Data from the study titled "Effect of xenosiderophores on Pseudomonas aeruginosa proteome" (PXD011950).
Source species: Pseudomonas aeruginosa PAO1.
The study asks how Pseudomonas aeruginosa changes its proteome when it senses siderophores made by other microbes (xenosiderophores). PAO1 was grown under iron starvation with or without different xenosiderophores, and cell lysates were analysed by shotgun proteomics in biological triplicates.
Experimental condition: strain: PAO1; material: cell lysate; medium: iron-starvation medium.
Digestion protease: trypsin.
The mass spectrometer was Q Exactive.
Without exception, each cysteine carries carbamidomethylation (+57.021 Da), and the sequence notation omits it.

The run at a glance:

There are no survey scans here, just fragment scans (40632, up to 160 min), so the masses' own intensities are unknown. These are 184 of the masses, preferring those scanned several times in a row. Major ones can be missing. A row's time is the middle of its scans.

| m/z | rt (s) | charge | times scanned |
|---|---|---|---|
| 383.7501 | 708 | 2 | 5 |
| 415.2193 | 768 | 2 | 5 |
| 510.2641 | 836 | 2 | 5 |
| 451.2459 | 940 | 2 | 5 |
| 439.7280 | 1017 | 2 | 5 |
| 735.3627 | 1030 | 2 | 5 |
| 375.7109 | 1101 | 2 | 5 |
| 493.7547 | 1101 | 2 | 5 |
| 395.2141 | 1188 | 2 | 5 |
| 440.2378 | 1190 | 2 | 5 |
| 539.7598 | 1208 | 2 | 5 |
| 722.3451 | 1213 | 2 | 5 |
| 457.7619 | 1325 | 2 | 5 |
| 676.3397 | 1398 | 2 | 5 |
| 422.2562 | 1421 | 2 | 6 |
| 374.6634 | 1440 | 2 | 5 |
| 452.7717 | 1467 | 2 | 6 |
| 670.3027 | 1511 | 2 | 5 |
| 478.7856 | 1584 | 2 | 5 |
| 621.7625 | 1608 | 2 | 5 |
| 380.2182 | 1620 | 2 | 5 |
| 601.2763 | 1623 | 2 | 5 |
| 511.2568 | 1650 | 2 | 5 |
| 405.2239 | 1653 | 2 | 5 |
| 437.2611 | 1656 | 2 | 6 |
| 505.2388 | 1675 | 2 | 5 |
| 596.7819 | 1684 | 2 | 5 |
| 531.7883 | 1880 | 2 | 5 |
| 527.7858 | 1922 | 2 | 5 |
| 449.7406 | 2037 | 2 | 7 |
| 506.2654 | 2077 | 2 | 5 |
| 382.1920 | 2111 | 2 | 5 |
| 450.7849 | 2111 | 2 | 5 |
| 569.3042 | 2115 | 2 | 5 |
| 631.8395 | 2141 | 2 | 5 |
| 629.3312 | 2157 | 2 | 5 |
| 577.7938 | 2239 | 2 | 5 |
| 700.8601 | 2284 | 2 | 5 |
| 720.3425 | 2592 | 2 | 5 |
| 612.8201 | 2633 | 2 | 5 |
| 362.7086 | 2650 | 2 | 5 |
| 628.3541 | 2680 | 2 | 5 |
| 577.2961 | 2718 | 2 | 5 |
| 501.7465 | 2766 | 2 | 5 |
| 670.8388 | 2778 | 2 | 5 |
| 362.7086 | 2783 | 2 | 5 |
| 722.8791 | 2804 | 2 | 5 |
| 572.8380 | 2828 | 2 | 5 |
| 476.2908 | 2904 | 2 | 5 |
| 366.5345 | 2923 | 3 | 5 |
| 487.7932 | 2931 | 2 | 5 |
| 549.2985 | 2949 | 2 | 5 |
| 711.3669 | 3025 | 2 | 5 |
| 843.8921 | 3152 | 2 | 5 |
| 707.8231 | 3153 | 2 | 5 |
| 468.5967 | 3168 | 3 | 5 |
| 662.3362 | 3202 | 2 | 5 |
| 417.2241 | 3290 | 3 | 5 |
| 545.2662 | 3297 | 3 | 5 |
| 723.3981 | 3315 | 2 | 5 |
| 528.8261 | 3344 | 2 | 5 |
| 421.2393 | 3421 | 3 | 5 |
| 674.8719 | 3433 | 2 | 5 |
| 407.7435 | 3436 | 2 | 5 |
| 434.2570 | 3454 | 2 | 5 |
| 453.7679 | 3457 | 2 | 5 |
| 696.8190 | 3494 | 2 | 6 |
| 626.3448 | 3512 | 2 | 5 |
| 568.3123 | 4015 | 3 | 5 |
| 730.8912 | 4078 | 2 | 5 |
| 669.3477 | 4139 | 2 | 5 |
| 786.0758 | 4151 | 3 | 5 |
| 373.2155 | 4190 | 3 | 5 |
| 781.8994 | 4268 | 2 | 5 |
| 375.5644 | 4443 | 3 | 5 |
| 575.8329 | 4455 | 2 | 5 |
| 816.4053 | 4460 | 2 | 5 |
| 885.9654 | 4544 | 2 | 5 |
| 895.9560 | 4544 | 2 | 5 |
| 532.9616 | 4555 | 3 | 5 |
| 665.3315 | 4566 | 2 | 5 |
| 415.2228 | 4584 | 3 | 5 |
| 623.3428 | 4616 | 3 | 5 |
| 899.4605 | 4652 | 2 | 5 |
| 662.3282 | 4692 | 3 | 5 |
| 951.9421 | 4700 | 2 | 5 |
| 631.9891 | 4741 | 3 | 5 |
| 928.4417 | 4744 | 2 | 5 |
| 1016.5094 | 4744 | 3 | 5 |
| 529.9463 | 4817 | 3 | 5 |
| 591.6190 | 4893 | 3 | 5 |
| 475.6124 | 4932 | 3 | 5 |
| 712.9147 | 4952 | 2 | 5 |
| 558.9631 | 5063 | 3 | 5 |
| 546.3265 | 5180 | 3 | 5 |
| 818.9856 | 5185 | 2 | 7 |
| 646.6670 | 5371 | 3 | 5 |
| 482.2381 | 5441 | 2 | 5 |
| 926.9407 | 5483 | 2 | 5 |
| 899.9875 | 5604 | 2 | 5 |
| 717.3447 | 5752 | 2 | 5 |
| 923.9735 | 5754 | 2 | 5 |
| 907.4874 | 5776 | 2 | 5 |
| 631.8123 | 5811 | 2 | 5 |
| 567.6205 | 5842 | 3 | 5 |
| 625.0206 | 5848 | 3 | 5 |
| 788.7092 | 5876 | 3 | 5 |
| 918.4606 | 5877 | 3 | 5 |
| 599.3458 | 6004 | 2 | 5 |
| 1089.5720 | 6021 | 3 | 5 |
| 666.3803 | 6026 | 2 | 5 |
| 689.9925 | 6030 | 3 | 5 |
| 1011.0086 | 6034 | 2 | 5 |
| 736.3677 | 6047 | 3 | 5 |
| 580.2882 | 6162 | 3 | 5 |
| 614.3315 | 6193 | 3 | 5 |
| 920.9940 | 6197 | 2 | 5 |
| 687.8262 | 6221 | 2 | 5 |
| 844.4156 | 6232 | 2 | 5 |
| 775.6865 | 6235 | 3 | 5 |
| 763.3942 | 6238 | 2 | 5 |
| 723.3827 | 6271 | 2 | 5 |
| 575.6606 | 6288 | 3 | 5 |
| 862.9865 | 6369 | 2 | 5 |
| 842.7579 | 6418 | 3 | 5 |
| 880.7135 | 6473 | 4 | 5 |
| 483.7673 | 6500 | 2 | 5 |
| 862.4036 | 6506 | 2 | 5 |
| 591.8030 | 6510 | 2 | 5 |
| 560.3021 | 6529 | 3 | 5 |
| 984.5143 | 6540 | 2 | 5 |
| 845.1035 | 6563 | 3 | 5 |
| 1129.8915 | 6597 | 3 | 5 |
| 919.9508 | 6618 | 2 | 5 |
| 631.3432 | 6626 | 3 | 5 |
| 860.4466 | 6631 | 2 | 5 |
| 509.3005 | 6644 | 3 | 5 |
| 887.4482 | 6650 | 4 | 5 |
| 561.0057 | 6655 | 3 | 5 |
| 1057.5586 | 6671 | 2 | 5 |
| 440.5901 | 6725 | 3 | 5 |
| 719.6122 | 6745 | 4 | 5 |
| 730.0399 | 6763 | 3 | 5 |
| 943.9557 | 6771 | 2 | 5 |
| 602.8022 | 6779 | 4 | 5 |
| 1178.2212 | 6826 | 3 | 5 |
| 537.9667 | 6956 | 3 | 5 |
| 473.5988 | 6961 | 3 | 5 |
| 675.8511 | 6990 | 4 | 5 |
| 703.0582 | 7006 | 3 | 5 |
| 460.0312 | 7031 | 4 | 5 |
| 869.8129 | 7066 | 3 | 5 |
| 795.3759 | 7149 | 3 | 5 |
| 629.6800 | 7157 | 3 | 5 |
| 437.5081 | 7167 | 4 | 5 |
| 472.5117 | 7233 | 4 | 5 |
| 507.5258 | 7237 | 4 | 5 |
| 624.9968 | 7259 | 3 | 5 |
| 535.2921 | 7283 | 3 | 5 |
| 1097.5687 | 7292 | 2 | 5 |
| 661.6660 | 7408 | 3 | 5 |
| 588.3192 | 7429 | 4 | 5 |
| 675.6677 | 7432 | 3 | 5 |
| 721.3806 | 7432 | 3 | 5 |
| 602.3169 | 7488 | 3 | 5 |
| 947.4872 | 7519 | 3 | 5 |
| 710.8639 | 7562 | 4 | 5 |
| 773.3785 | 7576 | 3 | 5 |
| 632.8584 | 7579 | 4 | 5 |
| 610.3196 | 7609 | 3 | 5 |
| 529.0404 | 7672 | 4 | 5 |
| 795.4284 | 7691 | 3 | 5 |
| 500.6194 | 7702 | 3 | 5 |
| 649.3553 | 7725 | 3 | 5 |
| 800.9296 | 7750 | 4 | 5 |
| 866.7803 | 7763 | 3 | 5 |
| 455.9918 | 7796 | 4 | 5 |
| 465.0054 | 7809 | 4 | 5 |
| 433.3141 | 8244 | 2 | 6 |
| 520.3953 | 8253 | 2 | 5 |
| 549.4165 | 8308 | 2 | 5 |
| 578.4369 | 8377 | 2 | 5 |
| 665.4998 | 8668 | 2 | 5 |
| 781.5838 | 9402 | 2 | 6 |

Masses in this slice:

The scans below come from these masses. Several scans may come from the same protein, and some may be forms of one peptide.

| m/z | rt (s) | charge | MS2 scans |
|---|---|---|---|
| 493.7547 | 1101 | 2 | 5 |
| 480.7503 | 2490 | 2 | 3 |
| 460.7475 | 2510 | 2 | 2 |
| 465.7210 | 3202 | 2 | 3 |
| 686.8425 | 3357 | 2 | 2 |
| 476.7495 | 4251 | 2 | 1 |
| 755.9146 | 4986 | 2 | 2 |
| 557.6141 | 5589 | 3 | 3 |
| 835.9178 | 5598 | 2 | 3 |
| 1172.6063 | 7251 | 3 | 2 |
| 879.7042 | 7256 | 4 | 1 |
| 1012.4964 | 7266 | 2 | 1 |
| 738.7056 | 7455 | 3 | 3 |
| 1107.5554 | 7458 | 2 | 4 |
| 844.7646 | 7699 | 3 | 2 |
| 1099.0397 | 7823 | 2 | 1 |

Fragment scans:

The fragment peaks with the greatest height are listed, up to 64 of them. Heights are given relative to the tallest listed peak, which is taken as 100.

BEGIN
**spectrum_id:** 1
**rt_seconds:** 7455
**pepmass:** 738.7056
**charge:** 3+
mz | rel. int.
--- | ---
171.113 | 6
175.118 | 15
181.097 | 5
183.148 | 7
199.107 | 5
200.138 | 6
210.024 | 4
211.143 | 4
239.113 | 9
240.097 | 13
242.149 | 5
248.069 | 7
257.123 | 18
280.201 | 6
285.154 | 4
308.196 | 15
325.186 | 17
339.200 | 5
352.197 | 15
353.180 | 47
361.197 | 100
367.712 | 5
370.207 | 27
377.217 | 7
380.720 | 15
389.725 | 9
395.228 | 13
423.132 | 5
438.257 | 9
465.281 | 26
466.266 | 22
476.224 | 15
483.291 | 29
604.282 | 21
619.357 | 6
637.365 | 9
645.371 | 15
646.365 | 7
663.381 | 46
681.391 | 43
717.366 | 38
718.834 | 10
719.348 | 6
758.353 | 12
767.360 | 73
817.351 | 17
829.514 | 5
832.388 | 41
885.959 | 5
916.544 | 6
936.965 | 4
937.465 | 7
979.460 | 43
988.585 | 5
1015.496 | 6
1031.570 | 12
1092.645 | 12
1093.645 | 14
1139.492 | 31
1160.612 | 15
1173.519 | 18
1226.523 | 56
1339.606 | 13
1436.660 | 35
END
Candidate peptides:
1. QQILPTPPLSCFDLQDWR (almost certain)
From: Pyochelin synthetase PchE (pchE, G3XCV2)
Peak labels:
ion	m/z
y2+	361.197
y12++	767.360
y9+	1226.523
b3-NH3+	353.180
b6-H2O+	663.381
b6+	681.391
y7+	979.460
y6+	832.388
y5+	717.366
y11+	1436.660
y8+	1139.492
b4+	483.291
b3+	370.207
b4-H2O+	465.281
b4-NH3+	466.266
y4+	604.282
b2+	257.123
y1+	175.118
int(PPL)	308.196
y3+	476.224
b3-H2O+	352.197
b2-NH3+	240.097
y10+	1339.606
int(PPLS)	395.228
y12-H2O++	758.353
y11++	718.834
b2-H2O+	239.113
int(SC)	248.069
int(LP-CO)	183.148
int(PT-CO)	171.113
b9+	988.585
int(PT-H2O)	181.097
int(QI)	242.149
int(PT)	199.107
int(CFD)	423.132
int(LP)	211.143

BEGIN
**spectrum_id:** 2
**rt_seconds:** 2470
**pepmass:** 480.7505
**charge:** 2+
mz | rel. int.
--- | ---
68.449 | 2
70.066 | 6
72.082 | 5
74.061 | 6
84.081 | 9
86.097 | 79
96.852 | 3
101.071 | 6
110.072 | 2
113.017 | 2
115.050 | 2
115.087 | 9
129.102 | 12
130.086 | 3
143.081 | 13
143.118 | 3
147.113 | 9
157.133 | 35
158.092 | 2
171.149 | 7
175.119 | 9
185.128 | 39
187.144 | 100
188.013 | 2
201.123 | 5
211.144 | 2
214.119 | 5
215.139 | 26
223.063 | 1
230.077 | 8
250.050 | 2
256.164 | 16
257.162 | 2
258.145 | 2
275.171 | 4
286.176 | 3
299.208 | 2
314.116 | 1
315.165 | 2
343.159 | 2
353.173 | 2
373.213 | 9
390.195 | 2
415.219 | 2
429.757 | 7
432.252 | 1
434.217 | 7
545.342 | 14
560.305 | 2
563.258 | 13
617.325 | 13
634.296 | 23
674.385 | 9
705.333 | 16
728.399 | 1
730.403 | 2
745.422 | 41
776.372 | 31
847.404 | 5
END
Candidate peptides:
1. LAAAAECVR (almost certain)
From: Pyochelin synthetase PchE (pchE, G3XCV2)
Peak labels:
ion	m/z
imm(L/I)	86.097
b2+	185.128
a2+	157.133
y7+	776.372
y5+	634.296
y6+	705.333
b3+	256.164
y4+	563.258
int(AA)	143.081
y1+	175.119
int(AA-CO)	115.087
y3+	434.217
y8+	847.404
imm(V)	72.082
int(AAA)	214.119
y1-NH3+	158.092
int(AAAE)	343.159
y6++	353.173
y2-NH3+	257.162
Probably mixed in: TLAEIREK, 2+, precursor 480.28. Ions: y1+ 147.113, b2+ 215.139, b3+ 286.176, b4+ 415.219, y3+ 432.252, y4+ 545.342, y5+ 674.385, y6+ 745.422

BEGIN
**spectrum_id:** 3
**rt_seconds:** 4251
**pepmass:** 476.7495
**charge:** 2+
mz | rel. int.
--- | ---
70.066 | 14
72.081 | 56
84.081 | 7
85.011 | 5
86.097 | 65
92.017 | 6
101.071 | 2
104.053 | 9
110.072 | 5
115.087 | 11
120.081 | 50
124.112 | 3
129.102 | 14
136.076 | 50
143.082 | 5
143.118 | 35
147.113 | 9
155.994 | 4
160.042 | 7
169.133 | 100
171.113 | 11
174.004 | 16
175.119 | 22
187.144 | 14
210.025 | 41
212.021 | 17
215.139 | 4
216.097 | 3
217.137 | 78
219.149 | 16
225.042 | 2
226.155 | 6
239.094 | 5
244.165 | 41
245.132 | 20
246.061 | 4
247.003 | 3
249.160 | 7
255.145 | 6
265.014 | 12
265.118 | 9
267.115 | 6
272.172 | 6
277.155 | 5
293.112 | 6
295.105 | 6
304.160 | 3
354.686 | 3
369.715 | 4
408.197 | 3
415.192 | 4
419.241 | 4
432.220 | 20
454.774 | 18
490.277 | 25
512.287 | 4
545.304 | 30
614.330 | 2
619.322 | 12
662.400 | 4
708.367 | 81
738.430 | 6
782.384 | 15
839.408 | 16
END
Candidate peptides:
1. LMYLQER (almost certain)
From: Pyochelin synthetase PchE (pchE, G3XCV2)
Peak labels:
ion	m/z
y5+	708.367
a2+	217.137
imm(L/I)	86.097
imm(Y)	136.076
y4+	545.304
y1+	175.119
y3+	432.220
b2+	245.132
y6+	839.408
imm(M)	104.053
y3-NH3+	415.192
y2+	304.160
b3+	408.197
y5++	354.686
imm(Q)	101.071

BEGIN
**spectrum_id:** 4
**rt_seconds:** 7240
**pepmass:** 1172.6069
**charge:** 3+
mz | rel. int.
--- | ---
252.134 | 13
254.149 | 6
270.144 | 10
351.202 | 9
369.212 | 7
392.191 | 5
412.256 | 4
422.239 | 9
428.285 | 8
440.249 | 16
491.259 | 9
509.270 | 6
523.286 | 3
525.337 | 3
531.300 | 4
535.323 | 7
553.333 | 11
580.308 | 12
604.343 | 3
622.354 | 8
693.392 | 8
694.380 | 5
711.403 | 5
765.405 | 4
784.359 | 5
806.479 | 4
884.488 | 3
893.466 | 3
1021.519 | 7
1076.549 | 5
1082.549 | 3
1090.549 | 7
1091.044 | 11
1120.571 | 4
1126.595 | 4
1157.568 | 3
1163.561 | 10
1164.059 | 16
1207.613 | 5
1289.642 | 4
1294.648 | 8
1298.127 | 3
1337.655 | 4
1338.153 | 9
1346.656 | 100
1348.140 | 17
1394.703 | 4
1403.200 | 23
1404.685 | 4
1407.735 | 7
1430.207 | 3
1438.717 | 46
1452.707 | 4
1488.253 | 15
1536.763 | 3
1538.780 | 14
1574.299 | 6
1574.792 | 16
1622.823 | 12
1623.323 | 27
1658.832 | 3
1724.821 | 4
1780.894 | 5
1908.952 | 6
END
Candidate peptides:
1. LSAPATVALPTAQDRDQPFELSSVQQAYWLGR (almost certain)
From: Pyochelin synthetase PchE (pchE, G3XCV2)
Peak labels:
ion	m/z
y23++	1346.656
y25++	1438.717
y29++ isotope	1623.323
y24++	1403.200
y28++ isotope	1574.792
b5+	440.249
y26++	1488.253
y27++	1538.780
int(PAT-H2O)	252.134
y29++	1622.823
int(PATVAL)	553.333
y18++ isotope	1091.044
int(PAT)	270.144
b5-H2O+	422.239
y23-NH3++	1338.153
b4-H2O+	351.202
b8-H2O+	693.392
y11+	1294.648
b7-H2O+	622.354
b4+	369.212
y12+	1407.735
y18++	1090.549
y8+	1021.519
b3-H2O+	254.149
y28++	1574.299
y16+	1908.952
y15+	1780.894
b8+	711.403
y10+	1207.613
y4+	531.300
y6+	765.405
y23-H2O++	1337.655
y24-NH3++	1394.703
y9+	1120.571
b9-H2O+	806.479
a5+	412.256
y7+	893.466
y13+	1536.763
y25-NH3++	1430.207
y22++	1298.127
b6-H2O+	523.286
Probably mixed in: TGEWFGSQYYGNAPDLMPIAK, 2+, precursor 1173.05. Ions: y4+ 428.285, y8+ 884.488, y11+ 1126.595, y13+ 1452.707, y16+ 1724.821

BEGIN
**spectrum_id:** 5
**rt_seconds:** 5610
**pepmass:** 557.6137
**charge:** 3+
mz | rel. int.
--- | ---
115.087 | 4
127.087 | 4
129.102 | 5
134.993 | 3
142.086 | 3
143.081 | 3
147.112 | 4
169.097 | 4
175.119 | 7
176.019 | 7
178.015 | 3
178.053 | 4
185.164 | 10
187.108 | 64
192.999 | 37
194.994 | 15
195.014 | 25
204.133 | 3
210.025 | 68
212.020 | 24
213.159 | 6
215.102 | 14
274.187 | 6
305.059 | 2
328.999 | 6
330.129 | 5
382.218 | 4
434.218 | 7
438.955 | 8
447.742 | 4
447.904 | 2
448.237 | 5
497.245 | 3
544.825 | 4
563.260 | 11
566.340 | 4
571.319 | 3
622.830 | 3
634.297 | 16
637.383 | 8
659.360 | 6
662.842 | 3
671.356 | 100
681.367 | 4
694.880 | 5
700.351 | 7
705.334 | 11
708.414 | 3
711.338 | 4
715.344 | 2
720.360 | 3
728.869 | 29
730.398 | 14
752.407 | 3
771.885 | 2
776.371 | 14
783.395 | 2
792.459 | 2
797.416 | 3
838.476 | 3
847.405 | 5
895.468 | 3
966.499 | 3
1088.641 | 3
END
Compared with scan 2, the neutral mass is about 710.33 Da heavier. Shared peaks include scan 2's y1+, y3+, y4+, y5+, y6+, y7+ and y8+. Moved by the same mass: that scan's b2+ to 895.468 (b8+ here), b3+ to 966.499 (b9+ here).
Candidate peptides:
1. DVDPQRLAAAAECVR (almost certain)
From: Pyochelin synthetase PchE (pchE, G3XCV2)
Peak labels:
ion	m/z
y12++	671.356
a2+	187.108
y13++	728.869
y5+	634.297
y7+	776.371
b2+	215.102
y6+	705.334
y4+	563.260
y1+	175.119
y3+	434.218
y2+	274.187
y8+	847.405
b3+	330.129
b8++	448.237
int(AA-CO)	115.087
int(PQR)	382.218
int(PQRLA)	566.340
b6+	711.338
b8+	895.468
b9+	966.499
int(DPQR)	497.245
int(AA)	143.081
y11++	622.830
y12-NH3++	662.842
y13-NH3++	720.360
y12+++	447.904

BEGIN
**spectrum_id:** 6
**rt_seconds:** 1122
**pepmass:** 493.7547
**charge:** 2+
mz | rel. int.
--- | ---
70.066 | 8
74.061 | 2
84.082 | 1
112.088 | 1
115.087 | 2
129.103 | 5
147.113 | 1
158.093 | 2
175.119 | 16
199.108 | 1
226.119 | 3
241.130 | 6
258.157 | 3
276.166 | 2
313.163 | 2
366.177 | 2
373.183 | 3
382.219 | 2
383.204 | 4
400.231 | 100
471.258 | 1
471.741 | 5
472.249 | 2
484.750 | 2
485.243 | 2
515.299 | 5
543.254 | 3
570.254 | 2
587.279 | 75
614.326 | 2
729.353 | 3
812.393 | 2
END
Candidate peptides:
1. TRDVDPQR (almost certain)
From: Pyochelin synthetase PchE (pchE, G3XCV2)
Peak labels:
ion	m/z
y3+	400.231
b5+	587.279
y1+	175.119
imm(P)	70.066
b2-NH3+	241.130
y3-NH3+	383.204
y6+	729.353
b3+	373.183
b2+	258.157
int(PQ)	226.119
b7+	812.393
y3-H2O+	382.219
y5+	614.326
prec-NH3++	485.243
b4+	472.249
prec-H2O++	484.750
a1+	74.061
b5-NH3+	570.254
y1-NH3+	158.093
imm(R-NH3)	112.088

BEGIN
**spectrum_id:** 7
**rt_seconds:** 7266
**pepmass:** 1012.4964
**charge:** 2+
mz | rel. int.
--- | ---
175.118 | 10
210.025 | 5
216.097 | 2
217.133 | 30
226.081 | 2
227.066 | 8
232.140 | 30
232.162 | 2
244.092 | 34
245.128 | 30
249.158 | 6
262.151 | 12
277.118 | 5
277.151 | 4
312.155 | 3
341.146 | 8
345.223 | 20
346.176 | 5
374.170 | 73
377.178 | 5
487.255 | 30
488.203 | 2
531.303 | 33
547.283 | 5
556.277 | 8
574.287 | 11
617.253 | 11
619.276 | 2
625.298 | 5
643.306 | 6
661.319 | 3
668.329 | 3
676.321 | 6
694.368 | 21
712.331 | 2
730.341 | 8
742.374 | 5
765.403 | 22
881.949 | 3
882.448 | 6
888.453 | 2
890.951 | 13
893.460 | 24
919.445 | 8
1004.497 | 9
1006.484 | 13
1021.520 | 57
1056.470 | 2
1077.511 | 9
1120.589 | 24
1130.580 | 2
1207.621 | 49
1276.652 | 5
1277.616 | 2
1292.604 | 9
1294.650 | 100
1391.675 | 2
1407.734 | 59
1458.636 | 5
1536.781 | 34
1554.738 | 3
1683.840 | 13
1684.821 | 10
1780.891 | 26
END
Against scan 4, this peptide measures about 1491.82 Da lighter. Recurring here: that scan's y7+, y8+, y9+, y10+, y11+, y12+, y13+ and y15+.
Candidate peptides:
1. DQPFELSSVQQAYWLGR (almost certain)
From: Pyochelin synthetase PchE (pchE, G3XCV2)
Peak labels:
ion	m/z
y11+	1294.650
int(PFE)	374.170
y12+	1407.734
y8+	1021.520
y10+	1207.621
b2+	244.092
y13+	1536.781
y4+	531.303
int(PFEL)	487.255
y2+	232.140
int(PF)	245.128
int(PF-CO)	217.133
y15+	1780.891
y9+	1120.589
y7+	893.460
y6+	765.403
y5+	694.368
y3+	345.223
y14+	1683.840
y15++	890.951
int(PFELS)	574.287
b5+	617.253
y1+	175.118
y8-NH3+	1004.497
b3+	341.146
b2-NH3+	227.066
b6+	730.341
int(FE)	277.118
y11-H2O+	1276.652
int(PFELSS)	661.319
y15-H2O++	881.949
b2-H2O+	226.081
b6-H2O+	712.331
y11-NH3+	1277.616
a2+	216.097
Probably mixed in: EASSYVGVAEGFGNIYVSQASGSVEGLDSR, 3+, precursor 1012.48. Ions: y2+ 262.151, y3+ 377.178, y5+ 547.283, y6+ 676.321, y9+ 919.445, y10+ 1006.484, y11+ 1077.511, y13+ 1292.604, y14+ 1391.675, y15+ 1554.738

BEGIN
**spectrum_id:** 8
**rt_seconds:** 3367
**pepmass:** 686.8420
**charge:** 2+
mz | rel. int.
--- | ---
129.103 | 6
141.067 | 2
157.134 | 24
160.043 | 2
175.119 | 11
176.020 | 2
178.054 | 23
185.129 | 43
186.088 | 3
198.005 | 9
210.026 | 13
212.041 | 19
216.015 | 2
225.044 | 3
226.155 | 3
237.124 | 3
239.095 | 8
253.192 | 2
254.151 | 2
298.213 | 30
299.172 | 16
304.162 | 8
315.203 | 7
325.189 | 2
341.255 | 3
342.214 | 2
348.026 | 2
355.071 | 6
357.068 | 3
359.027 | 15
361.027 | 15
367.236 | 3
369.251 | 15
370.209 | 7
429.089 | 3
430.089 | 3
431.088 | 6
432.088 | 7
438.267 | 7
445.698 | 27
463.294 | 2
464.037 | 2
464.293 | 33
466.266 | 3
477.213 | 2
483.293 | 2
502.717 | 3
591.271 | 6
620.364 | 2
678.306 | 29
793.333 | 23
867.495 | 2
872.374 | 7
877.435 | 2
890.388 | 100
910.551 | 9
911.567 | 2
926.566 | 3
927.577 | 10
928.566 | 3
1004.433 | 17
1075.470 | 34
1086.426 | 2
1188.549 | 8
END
Candidate peptides: unidentified

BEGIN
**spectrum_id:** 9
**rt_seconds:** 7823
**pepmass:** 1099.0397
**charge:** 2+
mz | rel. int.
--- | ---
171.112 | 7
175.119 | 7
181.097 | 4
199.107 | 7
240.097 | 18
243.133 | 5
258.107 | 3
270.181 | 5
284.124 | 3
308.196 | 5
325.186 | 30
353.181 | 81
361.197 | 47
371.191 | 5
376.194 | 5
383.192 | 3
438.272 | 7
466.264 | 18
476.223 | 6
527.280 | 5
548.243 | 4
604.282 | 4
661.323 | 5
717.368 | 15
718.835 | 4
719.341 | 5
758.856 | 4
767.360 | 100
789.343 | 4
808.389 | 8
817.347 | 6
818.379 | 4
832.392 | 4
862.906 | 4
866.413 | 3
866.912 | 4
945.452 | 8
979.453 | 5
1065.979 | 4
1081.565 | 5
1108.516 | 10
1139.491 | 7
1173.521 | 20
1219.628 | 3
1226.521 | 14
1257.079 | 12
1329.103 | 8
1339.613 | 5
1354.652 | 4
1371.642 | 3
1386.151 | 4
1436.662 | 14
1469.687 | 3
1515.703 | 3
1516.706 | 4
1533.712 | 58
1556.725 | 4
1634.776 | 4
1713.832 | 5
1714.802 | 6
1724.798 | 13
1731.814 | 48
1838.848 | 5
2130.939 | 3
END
Compared with scan 1, this peptide measures about 17.03 Da lighter. Shared peaks include that scan's y6+, y7+, y8+, y9+, y10+, y11+, y11++ and y12++. Shifted by that mass: scan 1's b2+ to 240.097, b3+ to 353.181, b4+ to 466.264.
Candidate peptides:
1. (-17.03)-QQILPTPPLSCFDLQDWR (almost certain)
From: Pyochelin synthetase PchE (pchE, G3XCV2)
Peak labels:
ion	m/z
y12++	767.360
b3+	353.181
y12+	1533.712
y14+	1731.814
y2+	361.197
a3+	325.186
b2+	240.097
b4+	466.264
y5+	717.368
y9+	1226.521
y11+	1436.662
int(PT-CO)	171.112
int(PT)	199.107
y1+	175.119
a4+	438.272
y8+	1139.491
y14-NH3+	1714.802
y3+	476.223
y7+	979.453
y10+	1339.613
y11++ isotope	719.341
int(PPL)	308.196
y14++ isotope	866.912
y4+	604.282
y6+	832.392
y12-H2O+ isotope	1516.706
y11++	718.835
int(PT-H2O)	181.097
y14++	866.413
y12-H2O+	1515.703

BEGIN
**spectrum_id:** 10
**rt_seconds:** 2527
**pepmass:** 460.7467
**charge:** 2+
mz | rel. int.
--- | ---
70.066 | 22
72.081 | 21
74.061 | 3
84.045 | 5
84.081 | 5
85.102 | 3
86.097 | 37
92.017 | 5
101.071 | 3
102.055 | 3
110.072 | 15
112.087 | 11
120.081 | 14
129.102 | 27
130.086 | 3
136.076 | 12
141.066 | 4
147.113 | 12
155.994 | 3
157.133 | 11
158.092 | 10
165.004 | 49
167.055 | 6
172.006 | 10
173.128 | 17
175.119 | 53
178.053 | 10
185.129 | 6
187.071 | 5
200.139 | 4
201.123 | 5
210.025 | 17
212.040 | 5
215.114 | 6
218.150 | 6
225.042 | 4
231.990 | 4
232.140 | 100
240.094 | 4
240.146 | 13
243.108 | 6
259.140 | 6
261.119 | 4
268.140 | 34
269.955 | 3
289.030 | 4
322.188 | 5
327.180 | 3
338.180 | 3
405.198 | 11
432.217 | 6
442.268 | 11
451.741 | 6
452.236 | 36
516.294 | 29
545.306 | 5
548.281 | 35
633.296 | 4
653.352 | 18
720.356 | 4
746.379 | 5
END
Candidate peptides:
1. (-17.03)-QRHPMLR (highly likely)
From: Pyochelin synthetase PchE (pchE, G3XCV2)
Peak labels:
ion	m/z
y1+	175.119
imm(L/I)	86.097
prec-NH3++	452.236
b2+	268.140
y4+	516.294
imm(P)	70.066
y5+	653.352
imm(H)	110.072
a2+	240.146
b3+	405.198
imm(R-NH3)	112.087
y1-NH3+	158.092
prec-H2O++	451.741
a1+	84.045
b6+	746.379
b5+	633.296
imm(Q)	101.071
y5++	327.180

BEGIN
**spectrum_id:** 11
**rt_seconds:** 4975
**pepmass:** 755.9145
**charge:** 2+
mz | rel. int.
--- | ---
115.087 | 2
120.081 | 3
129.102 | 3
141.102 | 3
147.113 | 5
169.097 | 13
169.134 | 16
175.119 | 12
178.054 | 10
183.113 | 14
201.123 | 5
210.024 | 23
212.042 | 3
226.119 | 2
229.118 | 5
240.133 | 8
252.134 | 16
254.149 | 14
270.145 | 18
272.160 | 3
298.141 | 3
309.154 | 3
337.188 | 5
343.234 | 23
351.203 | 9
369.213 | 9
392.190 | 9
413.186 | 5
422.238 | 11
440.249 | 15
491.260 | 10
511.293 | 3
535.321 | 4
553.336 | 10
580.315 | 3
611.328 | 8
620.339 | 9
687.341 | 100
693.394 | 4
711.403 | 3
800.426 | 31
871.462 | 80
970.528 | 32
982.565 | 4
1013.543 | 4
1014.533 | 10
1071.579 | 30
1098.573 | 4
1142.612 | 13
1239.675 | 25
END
Against scan 4, this peptide measures about 2004.98 Da lighter. Shared peaks include scan 4's b4+, b5+ and b8+. Shifted by that mass, divided by the ion's charge: that scan's y29++ to 620.339 (y12++ here).
Candidate peptides:
1. LSAPATVALPTAQDR (almost certain)
From: Pyochelin synthetase PchE (pchE, G3XCV2)
Peak labels:
ion	m/z
y6+	687.341
y8+	871.462
y9+	970.528
y7+	800.426
y10+	1071.579
y12+	1239.675
int(PAT)	270.145
int(PAT-H2O)	252.134
b5+	440.249
b3-H2O+	254.149
b2-H2O+	183.113
int(AP)	169.097
y11+	1142.612
y1+	175.119
b5-H2O+	422.238
int(PATVAL)	553.336
y12++	620.339
b4+	369.213
b4-H2O+	351.203
int(APA)	240.133
y12-H2O++	611.328
b2+	201.123
b8-H2O+	693.394
int(AP-CO)	141.102
b8+	711.403
b3+	272.160

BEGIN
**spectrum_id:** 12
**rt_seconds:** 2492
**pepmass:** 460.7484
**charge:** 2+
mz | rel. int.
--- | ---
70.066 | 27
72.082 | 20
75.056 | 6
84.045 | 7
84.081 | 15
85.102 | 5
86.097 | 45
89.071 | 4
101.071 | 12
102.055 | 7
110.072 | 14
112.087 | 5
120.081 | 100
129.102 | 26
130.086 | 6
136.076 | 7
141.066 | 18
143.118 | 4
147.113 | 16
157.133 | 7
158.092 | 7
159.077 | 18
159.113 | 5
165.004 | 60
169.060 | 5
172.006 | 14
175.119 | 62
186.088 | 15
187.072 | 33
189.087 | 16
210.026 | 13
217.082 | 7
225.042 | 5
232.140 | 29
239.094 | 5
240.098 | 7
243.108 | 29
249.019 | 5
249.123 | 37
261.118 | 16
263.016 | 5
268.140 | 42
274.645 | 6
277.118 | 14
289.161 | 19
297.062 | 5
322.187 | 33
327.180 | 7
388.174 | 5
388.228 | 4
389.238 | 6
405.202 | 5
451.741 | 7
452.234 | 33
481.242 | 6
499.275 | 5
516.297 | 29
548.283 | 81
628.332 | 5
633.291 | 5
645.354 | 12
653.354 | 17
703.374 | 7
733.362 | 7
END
Same precursor as scan 10. Recurring here: scan 10's b2+, b3+, b5+, y1+, y4+, y5+ and y5++.
Candidate peptides:
1. (-17.03)-QRHPMLR (highly likely)
From: Pyochelin synthetase PchE (pchE, G3XCV2)
Peak labels:
ion	m/z
y1+	175.119
imm(L/I)	86.097
b2+	268.140
prec-NH3++	452.234
y4+	516.297
imm(P)	70.066
y5+	653.354
imm(H)	110.072
imm(Q)	101.071
y5++	327.180
a1+	84.045
y1-NH3+	158.092
prec-H2O++	451.741
b5+	633.291
b3+	405.202
imm(R-NH3)	112.087
b3-NH3+	388.174

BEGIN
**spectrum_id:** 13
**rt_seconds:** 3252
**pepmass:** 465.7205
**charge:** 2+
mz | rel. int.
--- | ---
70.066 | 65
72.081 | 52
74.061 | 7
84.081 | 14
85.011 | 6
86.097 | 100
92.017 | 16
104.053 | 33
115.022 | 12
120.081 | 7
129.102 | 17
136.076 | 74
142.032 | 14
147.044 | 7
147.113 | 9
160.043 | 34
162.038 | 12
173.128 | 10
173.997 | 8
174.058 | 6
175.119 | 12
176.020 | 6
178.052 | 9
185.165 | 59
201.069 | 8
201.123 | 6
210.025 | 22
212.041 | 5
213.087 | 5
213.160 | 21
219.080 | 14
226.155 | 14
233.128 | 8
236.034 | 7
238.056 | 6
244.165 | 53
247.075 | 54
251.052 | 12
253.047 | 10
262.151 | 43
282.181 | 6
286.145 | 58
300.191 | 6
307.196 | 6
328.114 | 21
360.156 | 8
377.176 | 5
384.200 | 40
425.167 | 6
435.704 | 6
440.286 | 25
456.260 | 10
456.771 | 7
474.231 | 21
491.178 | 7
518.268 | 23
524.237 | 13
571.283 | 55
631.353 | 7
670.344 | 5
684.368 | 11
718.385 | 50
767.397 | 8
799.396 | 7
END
Candidate peptides:
1. MDLPPDSR (almost certain)
From: Pyochelin synthetase PchE (pchE, G3XCV2)
Peak labels:
ion	m/z
imm(L/I)	86.097
imm(P)	70.066
y5++	286.145
y5+	571.283
b2+	247.075
y2+	262.151
imm(M)	104.053
y4+	474.231
a2+	219.080
y1+	175.119
y6+	684.368
b3+	360.156
y7+	799.396
y3+	377.176
Probably mixed in: VLSISQAGR, 2+, precursor 465.77. Ions: b2+ 213.160, b3+ 300.191, y5+ 518.268, y6+ 631.353, y7+ 718.385

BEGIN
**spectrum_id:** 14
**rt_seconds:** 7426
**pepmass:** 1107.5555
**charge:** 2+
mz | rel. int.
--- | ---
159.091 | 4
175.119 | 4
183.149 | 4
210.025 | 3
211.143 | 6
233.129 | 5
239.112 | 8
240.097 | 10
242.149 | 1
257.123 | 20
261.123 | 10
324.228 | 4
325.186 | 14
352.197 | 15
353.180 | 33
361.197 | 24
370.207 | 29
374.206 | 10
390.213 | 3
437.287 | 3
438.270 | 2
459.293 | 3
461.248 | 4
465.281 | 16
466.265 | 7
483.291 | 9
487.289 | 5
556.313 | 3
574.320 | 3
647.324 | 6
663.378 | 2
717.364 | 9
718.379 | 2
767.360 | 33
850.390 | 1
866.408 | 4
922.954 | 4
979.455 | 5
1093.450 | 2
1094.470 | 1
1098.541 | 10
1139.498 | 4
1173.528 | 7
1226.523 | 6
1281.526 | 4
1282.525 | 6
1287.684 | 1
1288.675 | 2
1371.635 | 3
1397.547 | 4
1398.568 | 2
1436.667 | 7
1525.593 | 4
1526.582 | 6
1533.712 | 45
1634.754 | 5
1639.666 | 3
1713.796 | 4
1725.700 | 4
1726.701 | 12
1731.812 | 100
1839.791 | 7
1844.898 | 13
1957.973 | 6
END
Same neutral mass as scan 1, in a different charge state and at about the same time. Recurring here: scan 1's y1+, y2+, y5+, y7+, y8+, y9+, y11+ and y12++.
Candidate peptides:
1. QQILPTPPLSCFDLQDWR (almost certain)
From: Pyochelin synthetase PchE (pchE, G3XCV2)
Peak labels:
ion	m/z
y14+	1731.812
y12+	1533.712
b3-NH3+	353.180
y12++	767.360
b3+	370.207
y2+	361.197
b2+	257.123
b4-H2O+	465.281
b3-H2O+	352.197
y15+	1844.898
b2-NH3+	240.097
prec-H2O++	1098.541
y5+	717.364
b4+	483.291
b2-H2O+	239.112
y11+	1436.667
b4-NH3+	466.265
int(LP)	211.143
y16+	1957.973
y9+	1226.523
y7+	979.455
y13+	1634.754
int(LP-CO)	183.149
int(ILP)	324.228
imm(W)	159.091
y14-H2O+	1713.796
y1+	175.119
y14++	866.408
y15++	922.954
y8+	1139.498
b6-H2O+	663.378
int(QI)	242.149
Probably mixed in: YPIISIEDGMDESDWAGWK, 2+, precursor 1106.50. Ions: b2+ 261.123, b3+ 374.206, y3+ 390.213, y4+ 461.248, b4+ 487.289, b5+ 574.320, y9+ 1093.450, y13+ 1525.593, y15+ 1725.700

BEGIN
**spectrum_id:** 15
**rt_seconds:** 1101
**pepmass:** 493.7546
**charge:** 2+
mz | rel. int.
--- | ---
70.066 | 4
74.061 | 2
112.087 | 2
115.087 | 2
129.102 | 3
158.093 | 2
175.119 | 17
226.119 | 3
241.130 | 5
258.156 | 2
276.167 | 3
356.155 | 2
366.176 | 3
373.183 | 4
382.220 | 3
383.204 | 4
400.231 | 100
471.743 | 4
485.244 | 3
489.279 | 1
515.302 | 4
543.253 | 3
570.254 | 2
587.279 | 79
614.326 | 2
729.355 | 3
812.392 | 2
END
The same precursor as scan 6 and at about the same time. Recurring here: scan 6's b2+, b3+, b5+, b7+, y1+, y3+, y5+ and y6+.
Candidate peptides:
1. TRDVDPQR (almost certain)
From: Pyochelin synthetase PchE (pchE, G3XCV2)
Peak labels:
ion	m/z
y3+	400.231
b5+	587.279
y1+	175.119
b2-NH3+	241.130
y3-NH3+	383.204
imm(P)	70.066
b3+	373.183
y6+	729.355
int(PQ)	226.119
y3-H2O+	382.220
prec-NH3++	485.244
b2+	258.156
b7+	812.392
imm(R-NH3)	112.087
b5-NH3+	570.254
y1-NH3+	158.093
b3-NH3+	356.155
a1+	74.061
y5+	614.326

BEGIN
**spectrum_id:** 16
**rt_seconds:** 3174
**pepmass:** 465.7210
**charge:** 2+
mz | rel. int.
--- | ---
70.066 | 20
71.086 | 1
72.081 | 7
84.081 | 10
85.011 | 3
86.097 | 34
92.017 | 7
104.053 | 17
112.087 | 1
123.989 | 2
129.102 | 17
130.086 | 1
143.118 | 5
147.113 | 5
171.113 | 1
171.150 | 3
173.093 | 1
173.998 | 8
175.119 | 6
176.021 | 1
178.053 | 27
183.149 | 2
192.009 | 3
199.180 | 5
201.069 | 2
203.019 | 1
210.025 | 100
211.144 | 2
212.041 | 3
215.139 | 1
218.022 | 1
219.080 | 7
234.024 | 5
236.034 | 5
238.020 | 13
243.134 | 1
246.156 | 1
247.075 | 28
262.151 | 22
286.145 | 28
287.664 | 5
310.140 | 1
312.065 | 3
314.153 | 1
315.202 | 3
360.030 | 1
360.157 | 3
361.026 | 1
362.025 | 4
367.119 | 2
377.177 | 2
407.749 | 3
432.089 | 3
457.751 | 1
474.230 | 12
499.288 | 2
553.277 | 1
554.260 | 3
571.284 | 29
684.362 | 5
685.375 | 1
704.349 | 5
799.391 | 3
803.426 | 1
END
Same precursor as scan 13. Recurring here: that scan's y1+, y2+, y3+, y4+, y5+, y5++, y6+ and y7+.
Candidate peptides:
1. MDLPPDSR (almost certain)
From: Pyochelin synthetase PchE (pchE, G3XCV2)
Peak labels:
ion	m/z
imm(L/I)	86.097
y5+	571.284
y5++	286.145
b2+	247.075
y2+	262.151
imm(P)	70.066
imm(M)	104.053
y4+	474.230
a2+	219.080
y1+	175.119
y6+	684.362
b3+	360.157
y7+	799.391
b5+	554.260
int(LP-CO)	183.149
y3+	377.177
int(LP)	211.144
y5-H2O+	553.277
imm(R-NH3)	112.087
int(PPD)	310.140

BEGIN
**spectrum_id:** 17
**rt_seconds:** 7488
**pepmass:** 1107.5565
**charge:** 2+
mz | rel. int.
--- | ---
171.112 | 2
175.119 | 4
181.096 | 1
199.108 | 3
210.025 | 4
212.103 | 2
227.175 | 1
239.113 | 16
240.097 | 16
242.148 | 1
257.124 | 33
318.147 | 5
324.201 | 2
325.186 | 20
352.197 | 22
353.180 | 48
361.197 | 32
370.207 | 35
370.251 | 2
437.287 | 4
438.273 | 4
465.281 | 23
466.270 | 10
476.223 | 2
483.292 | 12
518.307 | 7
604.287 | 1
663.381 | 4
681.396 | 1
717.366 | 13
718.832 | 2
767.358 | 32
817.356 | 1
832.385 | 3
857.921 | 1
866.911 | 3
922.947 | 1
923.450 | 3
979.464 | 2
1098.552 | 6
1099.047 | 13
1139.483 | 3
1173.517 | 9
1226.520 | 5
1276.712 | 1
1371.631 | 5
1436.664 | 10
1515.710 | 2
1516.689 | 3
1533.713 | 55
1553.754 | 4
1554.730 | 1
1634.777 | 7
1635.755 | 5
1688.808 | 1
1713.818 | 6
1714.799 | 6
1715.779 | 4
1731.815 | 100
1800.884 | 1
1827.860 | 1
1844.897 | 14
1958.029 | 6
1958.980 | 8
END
The same precursor as scan 14. The peaks in common include that scan's y8+, y9+, y11+, y12+, y12++, y14+, y15+ and y15++.
Candidate peptides:
1. QQILPTPPLSCFDLQDWR (almost certain)
From: Pyochelin synthetase PchE (pchE, G3XCV2)
Peak labels:
ion	m/z
y14+	1731.815
y12+	1533.713
b3-NH3+	353.180
b3+	370.207
b2+	257.124
y12++	767.358
y2+	361.197
b4-H2O+	465.281
b3-H2O+	352.197
b2-NH3+	240.097
b2-H2O+	239.113
y15+	1844.897
prec-NH3++	1099.047
y5+	717.366
b4+	483.292
y11+	1436.664
b4-NH3+	466.270
y14-NH3+	1714.799
prec-H2O++	1098.552
y9+	1226.520
b6-H2O+	663.381
y1+	175.119
int(PT)	199.108
y12-NH3+	1516.689
y8+	1139.483
y6+	832.385
y3+	476.223
y11++	718.832
int(PT-CO)	171.112
y12-H2O+	1515.710
y7+	979.464
b6+	681.396
int(PT-H2O)	181.096
y4+	604.287
y15++	922.947
int(IL)	227.175
int(QI)	242.148
y15-NH3+	1827.860

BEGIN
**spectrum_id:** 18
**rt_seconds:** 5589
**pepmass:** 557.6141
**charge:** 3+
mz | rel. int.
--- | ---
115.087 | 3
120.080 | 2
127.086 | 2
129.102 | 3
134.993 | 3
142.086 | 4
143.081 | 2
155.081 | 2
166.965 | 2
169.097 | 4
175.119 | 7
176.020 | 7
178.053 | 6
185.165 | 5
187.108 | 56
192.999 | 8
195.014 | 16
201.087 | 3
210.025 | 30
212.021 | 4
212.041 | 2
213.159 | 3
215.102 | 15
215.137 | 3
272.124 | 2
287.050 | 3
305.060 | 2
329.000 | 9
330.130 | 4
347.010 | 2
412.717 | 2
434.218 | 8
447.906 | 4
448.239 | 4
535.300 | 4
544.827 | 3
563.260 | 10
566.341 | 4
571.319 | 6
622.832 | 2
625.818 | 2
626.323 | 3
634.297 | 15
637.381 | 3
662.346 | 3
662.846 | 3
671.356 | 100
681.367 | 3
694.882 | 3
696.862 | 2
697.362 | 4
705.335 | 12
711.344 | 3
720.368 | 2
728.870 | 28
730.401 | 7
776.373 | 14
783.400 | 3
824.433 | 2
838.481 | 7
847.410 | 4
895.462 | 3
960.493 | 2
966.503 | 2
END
Same precursor as scan 5 and at about the same time. Shared peaks include that scan's y5+, y6+, y7+, y8+, y11++, y12++, y12+++ and y13++.
Candidate peptides:
1. DVDPQRLAAAAECVR (almost certain)
From: Pyochelin synthetase PchE (pchE, G3XCV2)
Peak labels:
ion	m/z
y12++	671.356
a2+	187.108
y13++	728.870
y5+	634.297
b2+	215.102
y7+	776.373
y6+	705.335
y4+	563.260
y3+	434.218
y1+	175.119
b8++	448.239
int(PQRLA)	566.341
y12+++	447.906
y8+	847.410
b3+	330.130
b6+	711.344
b8+	895.462
int(AA-CO)	115.087
int(AE)	201.087
y12-NH3++	662.846
int(PQRLAA)	637.381
y12-H2O++	662.346
y9+	960.493
b7+	824.433
y11++	622.832
int(AAE)	272.124
b9+	966.503
b7++	412.717
int(AA)	143.081

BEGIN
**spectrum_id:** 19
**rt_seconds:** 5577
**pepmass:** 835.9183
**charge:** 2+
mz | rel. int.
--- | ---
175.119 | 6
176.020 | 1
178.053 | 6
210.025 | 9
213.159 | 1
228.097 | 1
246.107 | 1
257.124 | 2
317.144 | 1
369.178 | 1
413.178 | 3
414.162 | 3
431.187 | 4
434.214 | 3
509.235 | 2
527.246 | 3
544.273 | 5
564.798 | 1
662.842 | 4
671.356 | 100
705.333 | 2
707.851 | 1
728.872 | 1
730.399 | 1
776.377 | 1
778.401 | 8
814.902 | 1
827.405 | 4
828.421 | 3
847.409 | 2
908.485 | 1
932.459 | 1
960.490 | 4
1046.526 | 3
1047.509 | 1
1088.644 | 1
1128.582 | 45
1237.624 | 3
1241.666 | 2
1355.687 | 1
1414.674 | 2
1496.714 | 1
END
Same neutral mass as scan 18, at another charge and at about the same time. Recurring here: scan 18's y1+, y3+, y6+, y7+, y8+, y9+, y12++ and y13++.
Candidate peptides:
1. DVDPQRLAAAAECVR (almost certain)
From: Pyochelin synthetase PchE (pchE, G3XCV2)
Peak labels:
ion	m/z
y12++	671.356
y14++	778.401
y1+	175.119
y12-NH3++	662.842
y9+	960.490
prec-NH3++	827.405
y3+	434.214
b12+	1237.624
y6+	705.333
y8+	847.409
y13++	728.872
y7+	776.377
b14+	1496.714

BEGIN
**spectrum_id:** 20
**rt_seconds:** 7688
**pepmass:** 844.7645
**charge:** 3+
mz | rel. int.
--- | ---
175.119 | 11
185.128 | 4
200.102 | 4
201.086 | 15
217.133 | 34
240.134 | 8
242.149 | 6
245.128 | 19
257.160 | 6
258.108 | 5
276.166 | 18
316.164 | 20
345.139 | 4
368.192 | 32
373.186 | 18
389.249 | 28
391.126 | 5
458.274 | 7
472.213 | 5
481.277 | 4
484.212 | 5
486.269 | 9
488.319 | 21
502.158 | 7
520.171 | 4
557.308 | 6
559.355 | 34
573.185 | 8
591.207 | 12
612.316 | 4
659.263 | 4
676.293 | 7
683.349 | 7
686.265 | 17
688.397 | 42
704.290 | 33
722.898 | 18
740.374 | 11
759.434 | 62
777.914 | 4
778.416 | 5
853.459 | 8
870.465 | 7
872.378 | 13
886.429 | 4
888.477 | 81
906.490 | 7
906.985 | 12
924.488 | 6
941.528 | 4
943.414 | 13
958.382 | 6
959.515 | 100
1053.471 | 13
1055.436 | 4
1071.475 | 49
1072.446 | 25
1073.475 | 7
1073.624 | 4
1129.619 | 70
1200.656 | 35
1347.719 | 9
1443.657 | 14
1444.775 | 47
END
Candidate peptides:
1. AEGSMELPAAQPFAGLAEAEAVLTR with an M+3 precursor (almost certain)
From: a variant or close relative of Pyochelin synthetase PchE (pchE, G3XCV2)
Peak labels:
ion	m/z
y9+	959.515
y8+	888.477
y11+	1129.619
y7+	759.434
y14+	1444.775
y6+	688.397
y12+	1200.656
y5+	559.355
int(PF-CO)	217.133
int(PAAQ)	368.192
y3+	389.249
y4+	488.319
int(PFA)	316.164
int(PF)	245.128
y2+	276.166
int(QPF)	373.186
y14++	722.898
b2+	201.086
y18++ isotope	906.985
y1+	175.119
y13+	1347.719
int(PFAGL)	486.269
int(PAA)	240.134
y18++	906.490
y8-H2O+	870.465
int(PFAGLA)	557.308
int(AGL)	242.149
b3+	258.108
y15-H2O++ isotope	778.416
y15-H2O++	777.914
b4+	345.139
int(AQ)	200.102
int(PAAQPF)	612.316
int(LA)	185.128

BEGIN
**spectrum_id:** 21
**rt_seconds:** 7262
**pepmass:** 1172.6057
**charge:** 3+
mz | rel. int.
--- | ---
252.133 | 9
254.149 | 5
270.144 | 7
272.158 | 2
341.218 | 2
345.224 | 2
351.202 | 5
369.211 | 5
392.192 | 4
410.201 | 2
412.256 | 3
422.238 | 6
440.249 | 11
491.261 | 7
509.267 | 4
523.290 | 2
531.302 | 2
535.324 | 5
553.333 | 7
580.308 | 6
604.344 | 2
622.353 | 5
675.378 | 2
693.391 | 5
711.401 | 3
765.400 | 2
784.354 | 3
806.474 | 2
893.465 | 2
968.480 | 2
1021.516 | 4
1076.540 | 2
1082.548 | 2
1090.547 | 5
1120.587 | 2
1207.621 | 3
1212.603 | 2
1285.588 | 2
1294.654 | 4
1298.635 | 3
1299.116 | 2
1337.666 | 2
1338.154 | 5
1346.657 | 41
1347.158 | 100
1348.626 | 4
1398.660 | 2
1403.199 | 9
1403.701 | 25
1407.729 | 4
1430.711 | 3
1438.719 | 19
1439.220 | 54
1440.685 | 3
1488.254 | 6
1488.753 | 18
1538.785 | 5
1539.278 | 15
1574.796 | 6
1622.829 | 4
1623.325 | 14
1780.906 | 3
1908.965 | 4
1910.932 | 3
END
The same precursor as scan 4 and at about the same time. The peaks in common include that scan's y16+, y18++, y23++, y24++, y25++, y26++, y27++ and y29++.
Candidate peptides:
1. LSAPATVALPTAQDRDQPFELSSVQQAYWLGR (almost certain)
From: Pyochelin synthetase PchE (pchE, G3XCV2)
Peak labels:
ion	m/z
y23++ isotope	1347.158
y25++ isotope	1439.220
y23++	1346.657
y24++ isotope	1403.701
y25++	1438.719
y26++ isotope	1488.753
y27++ isotope	1539.278
b5+	440.249
y24++	1403.199
int(PAT-H2O)	252.133
int(PAT)	270.144
int(PATVAL)	553.333
y26++	1488.254
b5-H2O+	422.238
b8-H2O+	693.391
y18++	1090.547
b4+	369.211
b4-H2O+	351.202
b7-H2O+	622.353
y27++	1538.785
b3-H2O+	254.149
y23-NH3++	1338.154
y11+	1294.654
y8+	1021.516
y12+	1407.729
y29++	1622.829
y16+	1908.965
y10+	1207.621
a5+	412.256
b8+	711.401
y15+	1780.906
y23-H2O++	1337.666
b9-H2O+	806.474
y4+	531.302
b6-H2O+	523.290
y3+	345.224
y7+	893.465
y6+	765.400
y9+	1120.587
a4+	341.218
b3+	272.158

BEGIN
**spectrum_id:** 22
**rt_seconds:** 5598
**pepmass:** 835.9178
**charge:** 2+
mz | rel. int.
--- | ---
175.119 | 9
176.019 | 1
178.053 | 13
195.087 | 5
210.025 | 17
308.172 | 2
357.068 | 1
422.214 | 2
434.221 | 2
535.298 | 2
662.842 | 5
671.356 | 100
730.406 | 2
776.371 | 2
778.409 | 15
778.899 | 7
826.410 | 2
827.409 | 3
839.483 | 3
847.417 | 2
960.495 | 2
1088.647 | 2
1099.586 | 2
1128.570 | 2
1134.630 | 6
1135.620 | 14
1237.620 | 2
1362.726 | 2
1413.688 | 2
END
Same neutral mass as scan 18, in a different charge state and at about the same time. The peaks in common include that scan's y1+, y3+, y7+, y8+, y9+ and y12++.
Candidate peptides:
1. DVDPQRLAAAAECVR (almost certain)
From: Pyochelin synthetase PchE (pchE, G3XCV2)
Peak labels:
ion	m/z
y12++	671.356
y14++	778.409
y1+	175.119
y12-NH3++	662.842
prec-NH3++	827.409
y9+	960.495
y7+	776.371
y3+	434.221
b12+	1237.620
y10-NH3+	1099.586
y8+	847.417

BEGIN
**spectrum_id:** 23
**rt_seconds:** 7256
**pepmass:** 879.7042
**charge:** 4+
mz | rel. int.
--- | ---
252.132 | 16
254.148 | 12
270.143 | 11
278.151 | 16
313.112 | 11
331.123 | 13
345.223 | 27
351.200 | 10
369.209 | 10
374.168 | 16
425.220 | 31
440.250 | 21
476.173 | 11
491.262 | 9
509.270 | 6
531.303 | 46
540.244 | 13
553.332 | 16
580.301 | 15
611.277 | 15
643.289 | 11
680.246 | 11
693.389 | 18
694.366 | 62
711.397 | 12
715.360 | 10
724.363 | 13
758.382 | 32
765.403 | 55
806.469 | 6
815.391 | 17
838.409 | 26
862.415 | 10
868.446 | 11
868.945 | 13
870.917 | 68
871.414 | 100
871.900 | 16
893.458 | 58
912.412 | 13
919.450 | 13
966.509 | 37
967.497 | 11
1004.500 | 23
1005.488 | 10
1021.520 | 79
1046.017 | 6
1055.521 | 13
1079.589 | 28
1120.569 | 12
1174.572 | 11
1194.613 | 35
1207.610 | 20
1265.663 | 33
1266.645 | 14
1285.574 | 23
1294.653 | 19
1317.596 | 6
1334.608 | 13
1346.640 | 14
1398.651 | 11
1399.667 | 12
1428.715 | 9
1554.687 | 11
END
Same neutral mass as scan 21, at another charge and at about the same time. Recurring here: that scan's y4+, y6+, y7+, y8+, y9+, y10+, y11+ and y23++.
Candidate peptides:
1. LSAPATVALPTAQDRDQPFELSSVQQAYWLGR (highly likely)
From: Pyochelin synthetase PchE (pchE, G3XCV2)
Peak labels:
ion	m/z
y8+	1021.520
y5+	694.366
y7+	893.458
y6+	765.403
y4+	531.303
y3+	345.223
y8-NH3+	1004.500
b5+	440.250
y10+	1207.610
y11+	1294.653
b8-H2O+	693.389
int(PAT-H2O)	252.132
int(PATVAL)	553.332
int(PFE)	374.168
y23++	1346.640
b17++ isotope	868.945
b8+	711.397
y9+	1120.569
b3-H2O+	254.148
b17++	868.446
int(PAT)	270.143
b4-H2O+	351.200
b4+	369.209
b9-H2O+	806.469
b20-H2O++	1046.017
Probably mixed in: ENSYADIKNLADFMK, 2+, precursor 879.92. Ions: y2+ 278.151, b3+ 331.123, y3+ 425.220, y4+ 540.244, b6+ 680.246, y6+ 724.363, y7+ 838.409, y8+ 966.509, y9+ 1079.589, y10+ 1194.613, b12+ 1334.608, y12+ 1428.715

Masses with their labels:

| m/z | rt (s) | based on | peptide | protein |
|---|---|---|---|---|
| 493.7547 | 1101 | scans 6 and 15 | TRDVDPQR | pchE |
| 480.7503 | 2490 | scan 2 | LAAAAECVR | pchE |
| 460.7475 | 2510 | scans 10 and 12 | (-17.03)-QRHPMLR | pchE |
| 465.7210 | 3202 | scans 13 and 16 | MDLPPDSR | pchE |
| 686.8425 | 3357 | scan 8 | unknown | - |
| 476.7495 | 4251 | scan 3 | LMYLQER | pchE |
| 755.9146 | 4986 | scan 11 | LSAPATVALPTAQDR | pchE |
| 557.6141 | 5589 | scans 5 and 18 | DVDPQRLAAAAECVR | pchE |
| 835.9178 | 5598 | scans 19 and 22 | DVDPQRLAAAAECVR | pchE |
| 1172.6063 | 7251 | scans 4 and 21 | LSAPATVALPTAQDRDQPFELSSVQQAYWLGR | pchE |
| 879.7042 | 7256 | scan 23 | LSAPATVALPTAQDRDQPFELSSVQQAYWLGR | pchE |
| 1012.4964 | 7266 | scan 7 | DQPFELSSVQQAYWLGR | pchE |
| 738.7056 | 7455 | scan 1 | QQILPTPPLSCFDLQDWR | pchE |
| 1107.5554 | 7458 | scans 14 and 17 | QQILPTPPLSCFDLQDWR | pchE |
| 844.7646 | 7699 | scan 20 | AEGSMELPAAQPFAGLAEAEAVLTR with an M+3 precursor | a variant or close relative of pchE |
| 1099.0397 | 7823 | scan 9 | (-17.03)-QQILPTPPLSCFDLQDWR | pchE |

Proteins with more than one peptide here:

- Scans 1, 2, 3, 4, 5, 6, 7, 9, 10, 11, 12, 13, 14, 15, 16, 17, 18, 19, 20, 21, 22 and 23: 11 peptides of Pyochelin synthetase PchE (pchE, G3XCV2) or of its close relatives.